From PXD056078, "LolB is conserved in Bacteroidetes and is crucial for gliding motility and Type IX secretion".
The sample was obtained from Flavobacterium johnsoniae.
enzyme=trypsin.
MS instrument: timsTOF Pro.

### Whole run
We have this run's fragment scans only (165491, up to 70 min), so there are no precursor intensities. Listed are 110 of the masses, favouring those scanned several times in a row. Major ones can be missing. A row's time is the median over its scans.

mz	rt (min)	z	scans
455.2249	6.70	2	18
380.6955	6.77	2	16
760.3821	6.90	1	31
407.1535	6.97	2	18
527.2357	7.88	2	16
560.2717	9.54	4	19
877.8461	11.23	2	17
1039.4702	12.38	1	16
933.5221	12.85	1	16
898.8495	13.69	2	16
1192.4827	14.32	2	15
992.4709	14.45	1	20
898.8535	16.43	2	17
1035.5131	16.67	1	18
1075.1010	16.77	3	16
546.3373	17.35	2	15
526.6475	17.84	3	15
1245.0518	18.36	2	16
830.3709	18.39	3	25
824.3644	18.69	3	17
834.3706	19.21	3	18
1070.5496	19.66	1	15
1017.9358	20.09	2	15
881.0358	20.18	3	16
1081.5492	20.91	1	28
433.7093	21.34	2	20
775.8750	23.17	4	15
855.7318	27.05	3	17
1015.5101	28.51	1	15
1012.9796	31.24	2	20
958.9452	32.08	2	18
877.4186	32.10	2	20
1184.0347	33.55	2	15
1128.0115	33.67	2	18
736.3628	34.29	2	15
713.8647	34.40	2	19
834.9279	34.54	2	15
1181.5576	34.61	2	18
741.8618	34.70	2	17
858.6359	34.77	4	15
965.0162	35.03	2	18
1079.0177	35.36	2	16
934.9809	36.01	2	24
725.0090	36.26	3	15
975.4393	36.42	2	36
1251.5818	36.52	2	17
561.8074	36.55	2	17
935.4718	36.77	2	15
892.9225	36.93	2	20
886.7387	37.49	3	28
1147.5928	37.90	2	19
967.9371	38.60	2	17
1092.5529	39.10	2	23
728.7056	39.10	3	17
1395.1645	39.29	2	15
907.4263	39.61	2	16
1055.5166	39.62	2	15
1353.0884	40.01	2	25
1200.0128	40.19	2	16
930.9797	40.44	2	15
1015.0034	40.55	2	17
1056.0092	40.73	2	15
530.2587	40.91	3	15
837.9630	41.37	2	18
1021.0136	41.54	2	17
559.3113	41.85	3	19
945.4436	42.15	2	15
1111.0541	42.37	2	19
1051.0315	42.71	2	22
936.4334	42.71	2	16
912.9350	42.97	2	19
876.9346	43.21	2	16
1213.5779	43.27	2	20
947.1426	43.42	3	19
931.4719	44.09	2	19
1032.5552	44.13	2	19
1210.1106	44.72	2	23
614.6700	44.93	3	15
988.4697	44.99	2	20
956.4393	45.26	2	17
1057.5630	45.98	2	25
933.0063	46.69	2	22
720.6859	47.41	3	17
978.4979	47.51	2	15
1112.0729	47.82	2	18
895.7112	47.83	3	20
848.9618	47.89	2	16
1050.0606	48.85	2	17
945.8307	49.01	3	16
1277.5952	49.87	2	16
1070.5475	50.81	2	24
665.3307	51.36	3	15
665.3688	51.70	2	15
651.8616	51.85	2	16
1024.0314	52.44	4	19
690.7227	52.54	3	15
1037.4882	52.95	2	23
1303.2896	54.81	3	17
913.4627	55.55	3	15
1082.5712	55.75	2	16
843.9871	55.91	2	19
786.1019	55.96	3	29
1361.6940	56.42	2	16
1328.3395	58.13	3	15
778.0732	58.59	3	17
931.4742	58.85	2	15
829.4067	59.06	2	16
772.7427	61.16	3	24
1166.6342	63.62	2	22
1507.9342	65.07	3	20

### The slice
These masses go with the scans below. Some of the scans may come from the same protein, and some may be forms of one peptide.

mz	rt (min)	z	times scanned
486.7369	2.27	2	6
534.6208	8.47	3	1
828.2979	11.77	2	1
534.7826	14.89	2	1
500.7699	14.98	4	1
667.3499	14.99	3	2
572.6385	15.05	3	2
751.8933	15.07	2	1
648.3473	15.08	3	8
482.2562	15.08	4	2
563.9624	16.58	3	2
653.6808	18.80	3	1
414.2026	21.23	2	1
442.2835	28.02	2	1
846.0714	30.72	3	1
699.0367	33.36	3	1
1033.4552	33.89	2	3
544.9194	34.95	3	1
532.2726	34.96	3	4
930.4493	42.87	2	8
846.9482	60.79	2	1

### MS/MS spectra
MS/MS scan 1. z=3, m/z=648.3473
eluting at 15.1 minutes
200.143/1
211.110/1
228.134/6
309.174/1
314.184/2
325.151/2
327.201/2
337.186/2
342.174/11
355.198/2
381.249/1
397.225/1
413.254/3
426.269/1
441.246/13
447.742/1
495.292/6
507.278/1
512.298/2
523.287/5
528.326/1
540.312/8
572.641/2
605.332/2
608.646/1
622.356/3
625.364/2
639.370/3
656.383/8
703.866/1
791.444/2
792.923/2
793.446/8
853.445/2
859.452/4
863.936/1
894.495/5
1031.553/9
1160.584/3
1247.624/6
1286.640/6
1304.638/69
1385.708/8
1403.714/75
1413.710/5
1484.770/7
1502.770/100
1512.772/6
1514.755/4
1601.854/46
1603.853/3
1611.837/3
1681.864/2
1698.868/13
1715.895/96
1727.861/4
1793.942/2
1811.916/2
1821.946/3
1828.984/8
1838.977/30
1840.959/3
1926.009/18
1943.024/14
Putative peptide: NLNVVVGSEHTHGAQKPR
Probability correct: 99%
Protein: Large ribosomal subunit protein uL13 (rplM, A0A1M5GAA6)
Annotation: a2 at 200.143, b2-NH3 at 211.110, b2 at 228.134, a3 at 314.184, b3-NH3 at 325.151, internal-LNV at 327.201, b3 at 342.174, y7^2 at 397.225, a4 at 413.254, internal-LNVV at 426.269, b4 at 441.246, y8^2 at 447.742, y9-H2O^2 at 507.278, b5-NH3 at 523.287, y4 at 528.326, b5 at 540.312, b6-NH3 at 622.356, b6 at 639.370, y6 at 656.383, y15-NH3^2 at 792.923, y7 at 793.446, y8 at 894.495, y9 at 1031.553, y10 at 1160.584, y11 at 1247.624, y12-H2O at 1286.640, y12 at 1304.638, y13-H2O at 1385.708, y13 at 1403.714, y14-H2O at 1484.770, y14 at 1502.770, y15 at 1601.854, y16-NH3 at 1698.868, y16 at 1715.895, y17-NH3 at 1811.916, y17 at 1828.984, precursor at 1943.024

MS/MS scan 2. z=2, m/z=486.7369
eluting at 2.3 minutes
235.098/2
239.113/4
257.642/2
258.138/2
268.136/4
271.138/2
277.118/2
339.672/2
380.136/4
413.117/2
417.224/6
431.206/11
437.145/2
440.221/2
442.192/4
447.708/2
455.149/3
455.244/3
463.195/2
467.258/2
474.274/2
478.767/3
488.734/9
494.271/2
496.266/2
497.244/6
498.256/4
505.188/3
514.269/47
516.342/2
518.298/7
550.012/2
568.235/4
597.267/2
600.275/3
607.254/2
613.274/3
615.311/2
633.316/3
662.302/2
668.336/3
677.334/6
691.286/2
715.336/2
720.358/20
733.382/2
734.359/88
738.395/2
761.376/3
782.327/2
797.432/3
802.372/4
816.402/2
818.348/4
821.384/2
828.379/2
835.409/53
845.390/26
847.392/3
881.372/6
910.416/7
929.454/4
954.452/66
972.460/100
Putative peptide: HTGYPGGQR
Probability correct: 99%
Protein: Large ribosomal subunit protein uL13 (rplM, A0A1M5GAA6)
Annotation: b2 at 239.113, y5^2 at 257.642, a3 at 268.136, y4 at 417.224, y5-NH3 at 497.244, y5 at 514.269, b6 at 613.274, y6 at 677.334, y7 at 734.359, y8 at 835.409, precursor at 972.460

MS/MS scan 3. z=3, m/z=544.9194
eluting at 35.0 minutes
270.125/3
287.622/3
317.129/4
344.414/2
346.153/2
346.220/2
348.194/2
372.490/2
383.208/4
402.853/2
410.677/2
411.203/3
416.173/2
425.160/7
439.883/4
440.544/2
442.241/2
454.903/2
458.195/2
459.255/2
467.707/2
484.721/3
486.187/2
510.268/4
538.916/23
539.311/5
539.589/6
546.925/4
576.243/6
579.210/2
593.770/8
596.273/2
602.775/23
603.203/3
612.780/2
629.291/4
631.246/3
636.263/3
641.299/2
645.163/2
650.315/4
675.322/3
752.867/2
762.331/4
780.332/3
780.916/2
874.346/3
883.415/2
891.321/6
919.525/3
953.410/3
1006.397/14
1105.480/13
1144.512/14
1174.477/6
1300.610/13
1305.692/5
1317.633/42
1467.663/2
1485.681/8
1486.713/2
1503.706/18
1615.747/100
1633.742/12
Putative peptide: EWIVVDAEGHNLGR and a calcium ion in place of two protons (+37.947 Da), position not fixed by the fragments
Probability correct: 90%
Protein: Large ribosomal subunit protein uL13 (rplM, A0A1M5GAA6)
Annotation: b3-H2O at 411.203, y12^3 at 439.883, y4-NH3 at 442.241, b4-H2O at 510.268, precursor-H2O^3 at 538.916, y11-H2O^2 at 593.770, y11^2 at 602.775, b11-NH3^2 at 636.263, y12-H2O^2 at 650.315, b6 at 780.332, y9 at 1006.397, y10 at 1105.480, b10 at 1174.477, y12-NH3 at 1300.610, y12 at 1317.633, y13-H2O at 1485.681, y13 at 1503.706

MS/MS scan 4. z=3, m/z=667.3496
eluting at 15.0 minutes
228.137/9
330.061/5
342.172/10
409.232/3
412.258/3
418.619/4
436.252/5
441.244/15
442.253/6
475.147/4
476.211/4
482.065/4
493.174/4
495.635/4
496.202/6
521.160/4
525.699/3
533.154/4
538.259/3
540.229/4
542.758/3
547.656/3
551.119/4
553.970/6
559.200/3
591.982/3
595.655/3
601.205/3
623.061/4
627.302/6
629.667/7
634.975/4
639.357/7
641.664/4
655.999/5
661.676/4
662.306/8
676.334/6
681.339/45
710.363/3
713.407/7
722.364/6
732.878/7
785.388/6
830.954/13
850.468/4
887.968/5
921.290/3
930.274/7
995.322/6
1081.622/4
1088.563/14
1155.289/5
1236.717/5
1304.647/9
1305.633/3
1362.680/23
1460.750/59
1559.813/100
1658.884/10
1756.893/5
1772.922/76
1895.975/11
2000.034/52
Compared with scan 1, the neutral mass is about 57.01 Da heavier. Shared peaks include that scan's b2, b3 and b4. Shifted by that mass: that scan's y6 to 713.407, y7 to 850.468, y9 to 1088.563, y11 to 1304.647, y13 to 1460.750.
Putative peptide: NLNVVVGSEHTHGAQK(+57.02)PR
Probability correct: 65%
Protein: Large ribosomal subunit protein uL13 (rplM, A0A1M5GAA6), if the peptide is right
Annotation: b2 at 228.137, b3 at 342.172, internal-NVVV at 412.258, b4 at 441.244, y5-NH3 at 639.357, precursor-NH3^3 at 661.676, y12^2 at 681.339, y6 at 713.407, y13-NH3^2 at 722.364, y7 at 850.468, y9 at 1088.563, y11 at 1304.647, y13 at 1460.750, y14 at 1559.813, y15 at 1658.884, y16 at 1772.922

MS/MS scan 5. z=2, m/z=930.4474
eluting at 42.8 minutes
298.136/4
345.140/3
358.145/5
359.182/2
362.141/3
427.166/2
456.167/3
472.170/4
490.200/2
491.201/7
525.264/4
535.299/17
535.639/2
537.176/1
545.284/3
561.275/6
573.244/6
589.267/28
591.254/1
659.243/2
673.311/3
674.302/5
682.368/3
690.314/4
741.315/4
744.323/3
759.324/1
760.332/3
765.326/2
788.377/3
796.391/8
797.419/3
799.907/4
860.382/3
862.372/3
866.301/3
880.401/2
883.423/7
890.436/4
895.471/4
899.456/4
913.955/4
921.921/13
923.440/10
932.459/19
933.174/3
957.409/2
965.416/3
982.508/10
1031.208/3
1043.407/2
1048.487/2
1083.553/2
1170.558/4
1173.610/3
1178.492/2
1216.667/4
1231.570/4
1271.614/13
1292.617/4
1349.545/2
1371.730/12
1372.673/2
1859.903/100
Putative peptide: unknown

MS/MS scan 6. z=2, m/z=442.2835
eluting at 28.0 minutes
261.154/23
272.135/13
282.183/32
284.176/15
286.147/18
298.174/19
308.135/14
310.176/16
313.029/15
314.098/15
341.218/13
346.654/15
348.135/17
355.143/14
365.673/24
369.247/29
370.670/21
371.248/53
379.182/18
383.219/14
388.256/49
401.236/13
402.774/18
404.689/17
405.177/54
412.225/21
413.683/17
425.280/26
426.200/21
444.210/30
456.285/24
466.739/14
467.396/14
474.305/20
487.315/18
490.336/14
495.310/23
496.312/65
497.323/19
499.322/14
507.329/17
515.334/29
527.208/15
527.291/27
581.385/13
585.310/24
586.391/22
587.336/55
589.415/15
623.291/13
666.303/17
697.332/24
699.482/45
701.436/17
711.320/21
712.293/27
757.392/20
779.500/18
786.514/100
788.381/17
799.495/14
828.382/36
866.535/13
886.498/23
Putative peptide: no reliable match

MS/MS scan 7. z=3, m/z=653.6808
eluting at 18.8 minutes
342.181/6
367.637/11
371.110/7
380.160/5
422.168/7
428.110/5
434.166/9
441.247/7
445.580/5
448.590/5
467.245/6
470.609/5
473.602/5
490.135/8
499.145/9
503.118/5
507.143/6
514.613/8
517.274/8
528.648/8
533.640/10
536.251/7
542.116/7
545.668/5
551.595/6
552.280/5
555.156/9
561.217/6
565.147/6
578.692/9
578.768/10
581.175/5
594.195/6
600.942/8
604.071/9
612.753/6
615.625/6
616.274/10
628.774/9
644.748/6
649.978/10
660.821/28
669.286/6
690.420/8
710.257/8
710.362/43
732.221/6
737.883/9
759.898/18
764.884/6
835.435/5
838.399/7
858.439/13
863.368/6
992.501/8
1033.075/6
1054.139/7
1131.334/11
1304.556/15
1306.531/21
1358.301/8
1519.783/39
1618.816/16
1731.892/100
Putative peptide: NLNVVVGSEHTH(+15.99)GAQKPR
Probability correct: 15%
Close rivals: NLNVVVGSEH(+15.99)THGAQKPR - 15%
Same sequence; the site is what is uncertain.
Protein: Large ribosomal subunit protein uL13 (rplM, A0A1M5GAA6), if the peptide is right
Annotation (best match): b3 at 342.181, b4 at 441.247, y12^2 at 660.821, y13^2 at 710.362, y14^2 at 759.898, b16-H2O^2 at 835.435, y16 at 1731.892

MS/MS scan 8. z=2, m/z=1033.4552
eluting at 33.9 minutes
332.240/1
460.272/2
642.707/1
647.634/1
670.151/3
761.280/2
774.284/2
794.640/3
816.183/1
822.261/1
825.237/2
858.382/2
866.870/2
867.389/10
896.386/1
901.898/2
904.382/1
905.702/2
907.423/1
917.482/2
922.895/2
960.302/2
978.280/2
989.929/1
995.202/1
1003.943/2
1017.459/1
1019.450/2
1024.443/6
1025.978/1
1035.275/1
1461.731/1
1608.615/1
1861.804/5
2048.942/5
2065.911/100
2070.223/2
Putative peptide: unassigned

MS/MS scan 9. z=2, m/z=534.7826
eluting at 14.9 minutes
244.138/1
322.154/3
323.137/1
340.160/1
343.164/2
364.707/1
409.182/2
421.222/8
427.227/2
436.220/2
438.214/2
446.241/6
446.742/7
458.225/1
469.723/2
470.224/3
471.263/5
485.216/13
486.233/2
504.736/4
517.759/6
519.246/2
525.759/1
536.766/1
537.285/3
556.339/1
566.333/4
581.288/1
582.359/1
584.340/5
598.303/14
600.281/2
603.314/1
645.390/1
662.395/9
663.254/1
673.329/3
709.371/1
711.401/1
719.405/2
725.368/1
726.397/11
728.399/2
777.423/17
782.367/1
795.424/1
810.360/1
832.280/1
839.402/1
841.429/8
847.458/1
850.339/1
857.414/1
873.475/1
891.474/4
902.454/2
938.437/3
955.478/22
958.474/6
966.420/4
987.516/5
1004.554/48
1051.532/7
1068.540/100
Putative peptide: LNDKIYM(+15.99)R
Probability correct: 99%
Protein: Large ribosomal subunit protein uL13 (rplM, A0A1M5GAA6)
Annotation: y2 at 322.154, b3 at 343.164, y6^2 at 421.222, y7-NH3^2 at 469.723, b4 at 471.263, y3 at 485.216, b5-H2O at 566.333, b5 at 584.340, y4 at 598.303, y5-NH3 at 709.371, y5 at 726.397, y6 at 841.429, y7-CH4SO at 891.474, y7-NH3 at 938.437, y7 at 955.478

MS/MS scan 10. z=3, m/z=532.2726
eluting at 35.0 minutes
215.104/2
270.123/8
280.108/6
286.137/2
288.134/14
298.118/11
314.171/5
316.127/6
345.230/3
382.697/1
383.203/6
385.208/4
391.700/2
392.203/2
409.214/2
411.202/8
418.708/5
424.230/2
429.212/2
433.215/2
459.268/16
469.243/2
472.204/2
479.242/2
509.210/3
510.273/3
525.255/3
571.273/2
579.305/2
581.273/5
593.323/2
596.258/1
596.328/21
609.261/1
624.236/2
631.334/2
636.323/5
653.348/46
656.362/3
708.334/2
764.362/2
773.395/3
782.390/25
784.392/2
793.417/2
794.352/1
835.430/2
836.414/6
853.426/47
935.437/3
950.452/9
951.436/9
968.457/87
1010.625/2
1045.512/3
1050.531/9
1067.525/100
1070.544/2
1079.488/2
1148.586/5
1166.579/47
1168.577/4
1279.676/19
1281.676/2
Compared with scan 3, the neutral mass is about 37.94 Da lighter. Moved by the same mass: that scan's y9 to 968.457, y10 to 1067.525, y12 to 1279.676.
Putative peptide: EWIVVDAEGHNLGR
Probability correct: 99%
Protein: Large ribosomal subunit protein uL13 (rplM, A0A1M5GAA6)
Annotation: internal-VD at 215.104, a2 at 288.134, b2-H2O at 298.118, internal-VVD at 314.171, b2 at 316.127, y3 at 345.230, y7-H2O^2 at 382.697, internal-VVDA at 385.208, y7^2 at 391.700, b3-H2O at 411.202, y8-NH3^2 at 418.708, b3 at 429.212, y4 at 459.268, b4-H2O at 510.273, y10-H2O^2 at 525.255, y5-NH3 at 579.305, y5 at 596.328, y12-H2O^2 at 631.334, y6-NH3 at 636.323, y6 at 653.348, y7 at 782.390, y8-H2O at 835.430, y8-NH3 at 836.414, y8 at 853.426, y9-H2O at 950.452, y9-NH3 at 951.436, y9 at 968.457, y10 at 1067.525, y11-H2O at 1148.586, y11 at 1166.579, y12 at 1279.676

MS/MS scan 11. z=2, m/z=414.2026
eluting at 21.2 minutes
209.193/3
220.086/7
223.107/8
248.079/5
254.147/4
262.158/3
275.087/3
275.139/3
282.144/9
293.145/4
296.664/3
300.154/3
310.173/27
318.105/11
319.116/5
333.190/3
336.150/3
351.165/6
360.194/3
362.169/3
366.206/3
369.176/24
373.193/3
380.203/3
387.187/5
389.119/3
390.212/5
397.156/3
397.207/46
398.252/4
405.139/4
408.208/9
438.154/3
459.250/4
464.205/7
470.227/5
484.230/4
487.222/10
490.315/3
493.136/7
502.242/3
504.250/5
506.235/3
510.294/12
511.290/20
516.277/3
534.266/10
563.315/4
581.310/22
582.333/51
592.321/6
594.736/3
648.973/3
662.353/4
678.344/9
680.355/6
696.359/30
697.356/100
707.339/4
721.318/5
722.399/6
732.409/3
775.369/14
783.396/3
Putative peptide: MDALSYK
Probability correct: 90%
Protein: Large ribosomal subunit protein uL13 (rplM, A0A1M5GAA6)
Annotation: y2-NH3 at 293.145, internal-DAL at 300.154, y2 at 310.173, internal-DALS at 387.187, y3 at 397.207, y4 at 510.294, y5-H2O at 563.315, y6-H2O at 678.344, y6 at 696.359

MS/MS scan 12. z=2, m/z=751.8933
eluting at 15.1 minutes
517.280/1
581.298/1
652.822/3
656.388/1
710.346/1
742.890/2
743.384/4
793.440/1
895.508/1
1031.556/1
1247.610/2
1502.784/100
Compared with scan 1, this peptide measures about 440.25 Da lighter. The peaks in common include that scan's y6, y7, y9 and y11.
Putative peptide: VVGSEHTHGAQKPR
Probability correct: 90%
Protein: Large ribosomal subunit protein uL13 (rplM, A0A1M5GAA6)
Annotation: y12^2 at 652.822, y6 at 656.388, b7 at 710.346, precursor-H2O^2 at 742.890, precursor-NH3^2 at 743.384, y7 at 793.440, y9 at 1031.556, y11 at 1247.610, precursor at 1502.784

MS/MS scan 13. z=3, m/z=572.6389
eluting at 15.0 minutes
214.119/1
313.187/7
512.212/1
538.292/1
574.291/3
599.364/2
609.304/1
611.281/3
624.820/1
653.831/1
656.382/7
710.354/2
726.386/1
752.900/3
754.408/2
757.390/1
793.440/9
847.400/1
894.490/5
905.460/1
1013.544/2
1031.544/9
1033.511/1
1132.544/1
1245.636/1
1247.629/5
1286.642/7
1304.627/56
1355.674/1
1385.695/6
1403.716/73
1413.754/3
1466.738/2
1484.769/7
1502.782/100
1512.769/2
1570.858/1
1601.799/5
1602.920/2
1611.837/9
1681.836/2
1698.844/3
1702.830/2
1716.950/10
Compared with scan 12, this peptide measures about 213.12 Da heavier. The peaks in common include that scan's y6, y7, y9 and y11.
Putative peptide: NVVVGSEHTHGAQKPR
Probability correct: 99%
Protein: Large ribosomal subunit protein uL13 (rplM, A0A1M5GAA6)
Annotation: b2 at 214.119, b3 at 313.187, b6-H2O at 538.292, y5 at 599.364, y6 at 656.382, y7 at 793.440, y8 at 894.490, b9-H2O at 905.460, y9-H2O at 1013.544, y9 at 1031.544, y11 at 1247.629, y12-H2O at 1286.642, y12 at 1304.627, y13-H2O at 1385.695, y13 at 1403.716, y14-H2O at 1484.769, y14 at 1502.782

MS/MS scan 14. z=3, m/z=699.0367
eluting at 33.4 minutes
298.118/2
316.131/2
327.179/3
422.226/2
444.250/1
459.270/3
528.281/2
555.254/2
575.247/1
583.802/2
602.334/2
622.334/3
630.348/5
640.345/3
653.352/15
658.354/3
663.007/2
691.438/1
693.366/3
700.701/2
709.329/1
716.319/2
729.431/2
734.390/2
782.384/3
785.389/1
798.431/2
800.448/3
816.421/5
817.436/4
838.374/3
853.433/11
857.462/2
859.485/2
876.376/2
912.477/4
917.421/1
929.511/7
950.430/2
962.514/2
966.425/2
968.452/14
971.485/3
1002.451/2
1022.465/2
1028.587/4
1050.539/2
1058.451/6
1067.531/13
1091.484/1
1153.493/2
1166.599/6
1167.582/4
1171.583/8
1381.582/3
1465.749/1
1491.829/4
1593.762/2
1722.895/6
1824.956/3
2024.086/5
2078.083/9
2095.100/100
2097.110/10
Relative to scan 10, the neutral mass is about 500.29 Da heavier. Recurring here: scan 10's y4, y6, y7, y8, y9, y10 and y11. Shifted by that mass: that scan's b2 to 816.421 (b7 here), b3 to 929.511 (b8 here).
Putative peptide: ATVTKEWIVVDAEGHNLGR
Probability correct: 99%
Protein: Large ribosomal subunit protein uL13 (rplM, A0A1M5GAA6)
Annotation: y6^2 at 327.179, y4 at 459.270, internal-EWIV at 528.281, y11^2 at 583.802, b6 at 630.348, y12^2 at 640.345, y6 at 653.352, precursor-NH3^3 at 693.366, y7 at 782.384, b7 at 816.421, y8 at 853.433, y16^2 at 912.477, b8 at 929.511, y9 at 968.452, b9 at 1028.587, y10 at 1067.531, y11 at 1166.599, y13 at 1465.749, y15 at 1722.895, y18 at 2024.086, precursor at 2095.100

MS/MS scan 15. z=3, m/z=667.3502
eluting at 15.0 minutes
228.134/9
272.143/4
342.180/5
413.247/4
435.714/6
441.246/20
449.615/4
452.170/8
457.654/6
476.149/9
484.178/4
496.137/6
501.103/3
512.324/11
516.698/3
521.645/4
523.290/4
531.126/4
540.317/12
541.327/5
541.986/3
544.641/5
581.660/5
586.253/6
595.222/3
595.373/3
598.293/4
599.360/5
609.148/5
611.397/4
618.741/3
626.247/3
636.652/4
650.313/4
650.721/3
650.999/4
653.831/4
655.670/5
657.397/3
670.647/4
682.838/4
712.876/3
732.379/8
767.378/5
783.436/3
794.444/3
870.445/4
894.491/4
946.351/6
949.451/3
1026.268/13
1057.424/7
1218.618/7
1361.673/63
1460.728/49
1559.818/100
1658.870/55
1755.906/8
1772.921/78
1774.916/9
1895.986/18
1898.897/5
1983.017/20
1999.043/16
Putative peptide: NLNVVVGSEH(+57.02)THGAQKPR
Probability correct: 35%
Protein: Large ribosomal subunit protein uL13 (rplM, A0A1M5GAA6), if the peptide is right
Annotation: b2 at 228.134, b3 at 342.180, b4 at 441.246, b5-NH3 at 523.290, b5 at 540.317, y5 at 599.360, b8 at 783.436, y8 at 894.491, y12 at 1361.673, y13 at 1460.728, y14 at 1559.818, y15 at 1658.870, y16-NH3 at 1755.906, y16 at 1772.921

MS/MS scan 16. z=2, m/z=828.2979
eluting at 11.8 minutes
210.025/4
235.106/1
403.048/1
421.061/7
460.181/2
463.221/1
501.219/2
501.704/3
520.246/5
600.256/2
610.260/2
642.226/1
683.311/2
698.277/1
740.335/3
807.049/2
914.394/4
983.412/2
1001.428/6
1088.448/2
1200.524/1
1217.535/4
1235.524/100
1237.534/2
Putative peptide: unassigned

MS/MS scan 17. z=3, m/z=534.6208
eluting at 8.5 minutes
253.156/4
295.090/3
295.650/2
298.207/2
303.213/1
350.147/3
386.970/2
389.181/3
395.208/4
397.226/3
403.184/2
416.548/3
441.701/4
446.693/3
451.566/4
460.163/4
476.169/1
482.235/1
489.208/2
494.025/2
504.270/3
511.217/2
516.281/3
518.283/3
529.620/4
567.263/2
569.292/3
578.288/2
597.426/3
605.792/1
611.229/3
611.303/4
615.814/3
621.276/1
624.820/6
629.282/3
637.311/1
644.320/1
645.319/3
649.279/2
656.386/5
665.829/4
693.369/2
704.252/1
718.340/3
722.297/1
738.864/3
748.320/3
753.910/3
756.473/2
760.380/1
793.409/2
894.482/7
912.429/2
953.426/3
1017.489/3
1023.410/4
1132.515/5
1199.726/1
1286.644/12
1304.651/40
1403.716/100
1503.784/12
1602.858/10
Compared with scan 13, this peptide measures about 114.05 Da lighter. The peaks in common include that scan's y6, y8, y12 and y13.
Putative peptide: VVVGSEHTHGAQKPR
Probability correct: 65%
Protein: Large ribosomal subunit protein uL13 (rplM, A0A1M5GAA6), if the peptide is right
Annotation: y7^2 at 397.226, y9^2 at 516.281, y12-NH3^2 at 644.320, y6 at 656.386, y8 at 894.482, y12-H2O at 1286.644, y12 at 1304.651, y13 at 1403.716

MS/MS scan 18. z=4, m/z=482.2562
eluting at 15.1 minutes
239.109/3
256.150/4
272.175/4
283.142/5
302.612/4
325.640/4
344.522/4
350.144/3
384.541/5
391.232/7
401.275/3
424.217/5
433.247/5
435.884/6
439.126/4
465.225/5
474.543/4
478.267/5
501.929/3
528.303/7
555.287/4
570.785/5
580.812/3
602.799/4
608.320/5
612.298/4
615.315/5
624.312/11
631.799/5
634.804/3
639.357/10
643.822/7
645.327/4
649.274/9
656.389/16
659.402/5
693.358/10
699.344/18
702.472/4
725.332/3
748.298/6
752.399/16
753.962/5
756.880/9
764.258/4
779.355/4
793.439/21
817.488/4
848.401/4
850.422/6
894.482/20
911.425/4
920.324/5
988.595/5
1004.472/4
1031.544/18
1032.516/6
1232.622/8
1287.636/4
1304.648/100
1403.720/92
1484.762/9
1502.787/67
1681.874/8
Putative peptide: N(-17.03)LNVVVGSEHTHGAQKPR
Probability correct: 35%
Close rivals: NLN(-17.03)VVVGSEHTHGAQKPR - 35%
Same sequence; the site is what is uncertain.
Protein: Large ribosomal subunit protein uL13 (rplM, A0A1M5GAA6), if the peptide is right
Annotation (best match): y4-NH3^2 at 256.150, y2 at 272.175, y9^3 at 344.522, b4 at 424.217, y11-H2O^2 at 615.315, y11^2 at 624.312, y6-NH3 at 639.357, y12-H2O^2 at 643.822, y6 at 656.389, y13-H2O^2 at 693.358, y7 at 793.439, y8 at 894.482, y9 at 1031.544, b10 at 1032.516, y12-NH3 at 1287.636, y12 at 1304.648, y13 at 1403.720, y14-H2O at 1484.762, y14 at 1502.787

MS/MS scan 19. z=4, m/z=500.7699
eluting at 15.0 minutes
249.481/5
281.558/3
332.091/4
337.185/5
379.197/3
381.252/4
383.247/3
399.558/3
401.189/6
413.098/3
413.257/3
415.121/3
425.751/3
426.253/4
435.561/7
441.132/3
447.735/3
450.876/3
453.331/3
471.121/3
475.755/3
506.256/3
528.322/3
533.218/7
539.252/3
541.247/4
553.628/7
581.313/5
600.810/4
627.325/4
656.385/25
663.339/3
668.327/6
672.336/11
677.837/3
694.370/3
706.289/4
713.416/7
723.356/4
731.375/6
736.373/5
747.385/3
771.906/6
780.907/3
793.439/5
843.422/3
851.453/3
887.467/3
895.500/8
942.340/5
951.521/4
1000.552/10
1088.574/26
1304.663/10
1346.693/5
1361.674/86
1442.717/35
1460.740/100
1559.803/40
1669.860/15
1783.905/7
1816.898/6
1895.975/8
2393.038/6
Putative peptide: NLNVVVGSEHTH(+57.02)GAQKPR
Probability correct: 30%
Close rivals: NLNVVVGSEH(+57.02)THGAQKPR - 25%; NLNVVVGSEHTHGAQK(+57.02)PR - 5%
Same sequence; the site is what is uncertain.
Protein: Large ribosomal subunit protein uL13 (rplM, A0A1M5GAA6), if the peptide is right
Annotation (best match): y3-NH3 at 383.247, y11^3 at 435.561, y4 at 528.322, y15^3 at 553.628, y6 at 656.385, y12-H2O^2 at 672.336, y14-NH3^2 at 771.906, y8 at 951.521, y9 at 1088.574, y11 at 1304.663, y12 at 1361.674, y13-H2O at 1442.717, y13 at 1460.740, y14 at 1559.803

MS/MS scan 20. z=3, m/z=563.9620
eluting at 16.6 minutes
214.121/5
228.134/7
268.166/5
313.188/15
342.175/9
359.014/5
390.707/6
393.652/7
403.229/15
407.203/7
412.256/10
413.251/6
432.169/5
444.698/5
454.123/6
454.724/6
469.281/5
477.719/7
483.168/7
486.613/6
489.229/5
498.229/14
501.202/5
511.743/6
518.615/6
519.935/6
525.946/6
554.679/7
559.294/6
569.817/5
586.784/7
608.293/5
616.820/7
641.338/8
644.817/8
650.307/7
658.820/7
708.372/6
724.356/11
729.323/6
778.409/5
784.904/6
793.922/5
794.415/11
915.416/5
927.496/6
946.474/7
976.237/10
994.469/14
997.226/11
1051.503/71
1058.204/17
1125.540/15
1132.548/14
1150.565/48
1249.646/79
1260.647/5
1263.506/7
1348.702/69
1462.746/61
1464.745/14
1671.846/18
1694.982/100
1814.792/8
Against scan 1, the neutral mass is about 253.16 Da lighter. The peaks in common include scan 1's b2 and b3. Moved by the same mass: that scan's y6 to 403.229 (y4 here), y8 to 641.338 (y6 here), y9 to 778.409 (y7 here), y11 to 994.469 (y9 here), y12 to 1051.503 (y10 here).
Putative peptide: NLNVVVGSEHTHGAQK
Probability correct: 99%
Protein: Large ribosomal subunit protein uL13 (rplM, A0A1M5GAA6)
Annotation: internal-NV at 214.121, b2 at 228.134, internal-NVV at 313.188, b3 at 342.175, y4 at 403.229, internal-NVVV at 412.256, y9-NH3^2 at 489.229, y15^3 at 525.946, y6 at 641.338, y7 at 778.409, y9 at 994.469, y10 at 1051.503, y11-H2O at 1132.548, b11 at 1150.565, y12 at 1249.646, y13 at 1348.702, y14 at 1462.746

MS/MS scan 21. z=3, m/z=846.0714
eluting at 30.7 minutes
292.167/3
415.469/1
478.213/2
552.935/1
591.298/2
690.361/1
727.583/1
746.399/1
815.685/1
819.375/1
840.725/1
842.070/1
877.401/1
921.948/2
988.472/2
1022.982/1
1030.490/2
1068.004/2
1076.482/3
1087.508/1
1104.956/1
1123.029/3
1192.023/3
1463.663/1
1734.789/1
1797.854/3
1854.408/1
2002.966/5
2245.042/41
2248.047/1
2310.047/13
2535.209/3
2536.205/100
Putative peptide: YKPSYTPHVDC(+57.02)GDNVIVIN(+0.98)SEK
Probability correct: 90%
Protein: Large ribosomal subunit protein uL13 (rplM, A0A1M5GAA6)
Annotation: b2 at 292.167, y4 at 478.213, y5 at 591.298, y6 at 690.361, b19^2 at 1087.508, y20^2 at 1123.029, y13 at 1463.663, y20 at 2245.042, precursor at 2536.205

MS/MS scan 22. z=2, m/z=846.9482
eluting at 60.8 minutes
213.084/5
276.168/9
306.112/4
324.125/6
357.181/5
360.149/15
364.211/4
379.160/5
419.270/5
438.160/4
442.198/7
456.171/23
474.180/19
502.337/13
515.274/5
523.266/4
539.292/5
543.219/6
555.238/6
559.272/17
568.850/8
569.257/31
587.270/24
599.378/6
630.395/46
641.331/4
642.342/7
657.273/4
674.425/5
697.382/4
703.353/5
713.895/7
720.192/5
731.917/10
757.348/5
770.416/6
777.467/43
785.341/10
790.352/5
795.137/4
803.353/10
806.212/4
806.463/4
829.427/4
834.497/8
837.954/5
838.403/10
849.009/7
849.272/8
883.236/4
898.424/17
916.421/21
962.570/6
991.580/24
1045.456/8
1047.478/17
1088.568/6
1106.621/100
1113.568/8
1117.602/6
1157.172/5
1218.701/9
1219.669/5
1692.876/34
Putative peptide: ETENIDTLFQLLTR
Probability correct: 99%
Protein: Transcriptional regulator, AraC family (Fjoh_2992, A5FFK1)
Annotation: b2-H2O at 213.084, y2 at 276.168, internal-ENI at 357.181, b4-H2O at 456.171, b4 at 474.180, y4 at 502.337, a5 at 559.272, b5-H2O at 569.257, b5 at 587.270, y5 at 630.395, y6 at 777.467, b7-H2O at 785.341, b7 at 803.353, precursor-H2O^2 at 837.954, b8-H2O at 898.424, b8 at 916.421, y8 at 991.580, y9 at 1106.621, precursor at 1692.876

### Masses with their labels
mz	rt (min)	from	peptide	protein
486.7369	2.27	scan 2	HTGYPGGQR	rplM
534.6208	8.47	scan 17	VVVGSEHTHGAQKPR (uncertain)	rplM, if the peptide is right
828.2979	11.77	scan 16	unlabelled	-
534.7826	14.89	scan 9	LNDKIYM(+15.99)R	rplM
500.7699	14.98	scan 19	NLNVVVGSEHTH(+57.02)GAQKPR (only a guess)	rplM, if the peptide is right
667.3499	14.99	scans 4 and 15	NLNVVVGSEHTHGAQK(+57.02)PR (uncertain)	rplM, if the peptide is right
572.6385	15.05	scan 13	NVVVGSEHTHGAQKPR	rplM
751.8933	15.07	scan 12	VVGSEHTHGAQKPR	rplM
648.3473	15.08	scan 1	NLNVVVGSEHTHGAQKPR	rplM
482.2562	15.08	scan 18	N(-17.03)LNVVVGSEHTHGAQKPR (only a guess)	rplM, if the peptide is right
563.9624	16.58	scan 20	NLNVVVGSEHTHGAQK	rplM
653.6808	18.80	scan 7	NLNVVVGSEHTH(+15.99)GAQKPR (only a guess)	rplM, if the peptide is right
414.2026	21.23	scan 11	MDALSYK	rplM
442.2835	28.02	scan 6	unlabelled	-
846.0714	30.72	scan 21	YKPSYTPHVDC(+57.02)GDNVIVIN(+0.98)SEK	rplM
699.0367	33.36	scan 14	ATVTKEWIVVDAEGHNLGR	rplM
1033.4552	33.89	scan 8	unlabelled	-
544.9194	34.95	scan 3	EWIVVDAEGHNLGR plus a calcium ion in place of two protons (+37.947 Da), site not determined	rplM
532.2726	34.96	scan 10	EWIVVDAEGHNLGR	rplM
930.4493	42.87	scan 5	unlabelled	-
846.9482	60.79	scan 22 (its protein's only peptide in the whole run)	ETENIDTLFQLLTR	Transcriptional regulator, AraC family (A5FFK1) (rests on one peptide)

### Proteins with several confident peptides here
- Scans 1, 2, 3, 9, 10, 11, 12, 13, 14, 20 and 21: 10 peptides of Large ribosomal subunit protein uL13 (rplM, A0A1M5GAA6). These scans cover residues 1-7, 14-32, 45-66, 74-90 and 126-143 of its 151 residues. Scans 4, 7, 15, 17, 18 and 19 may belong here too.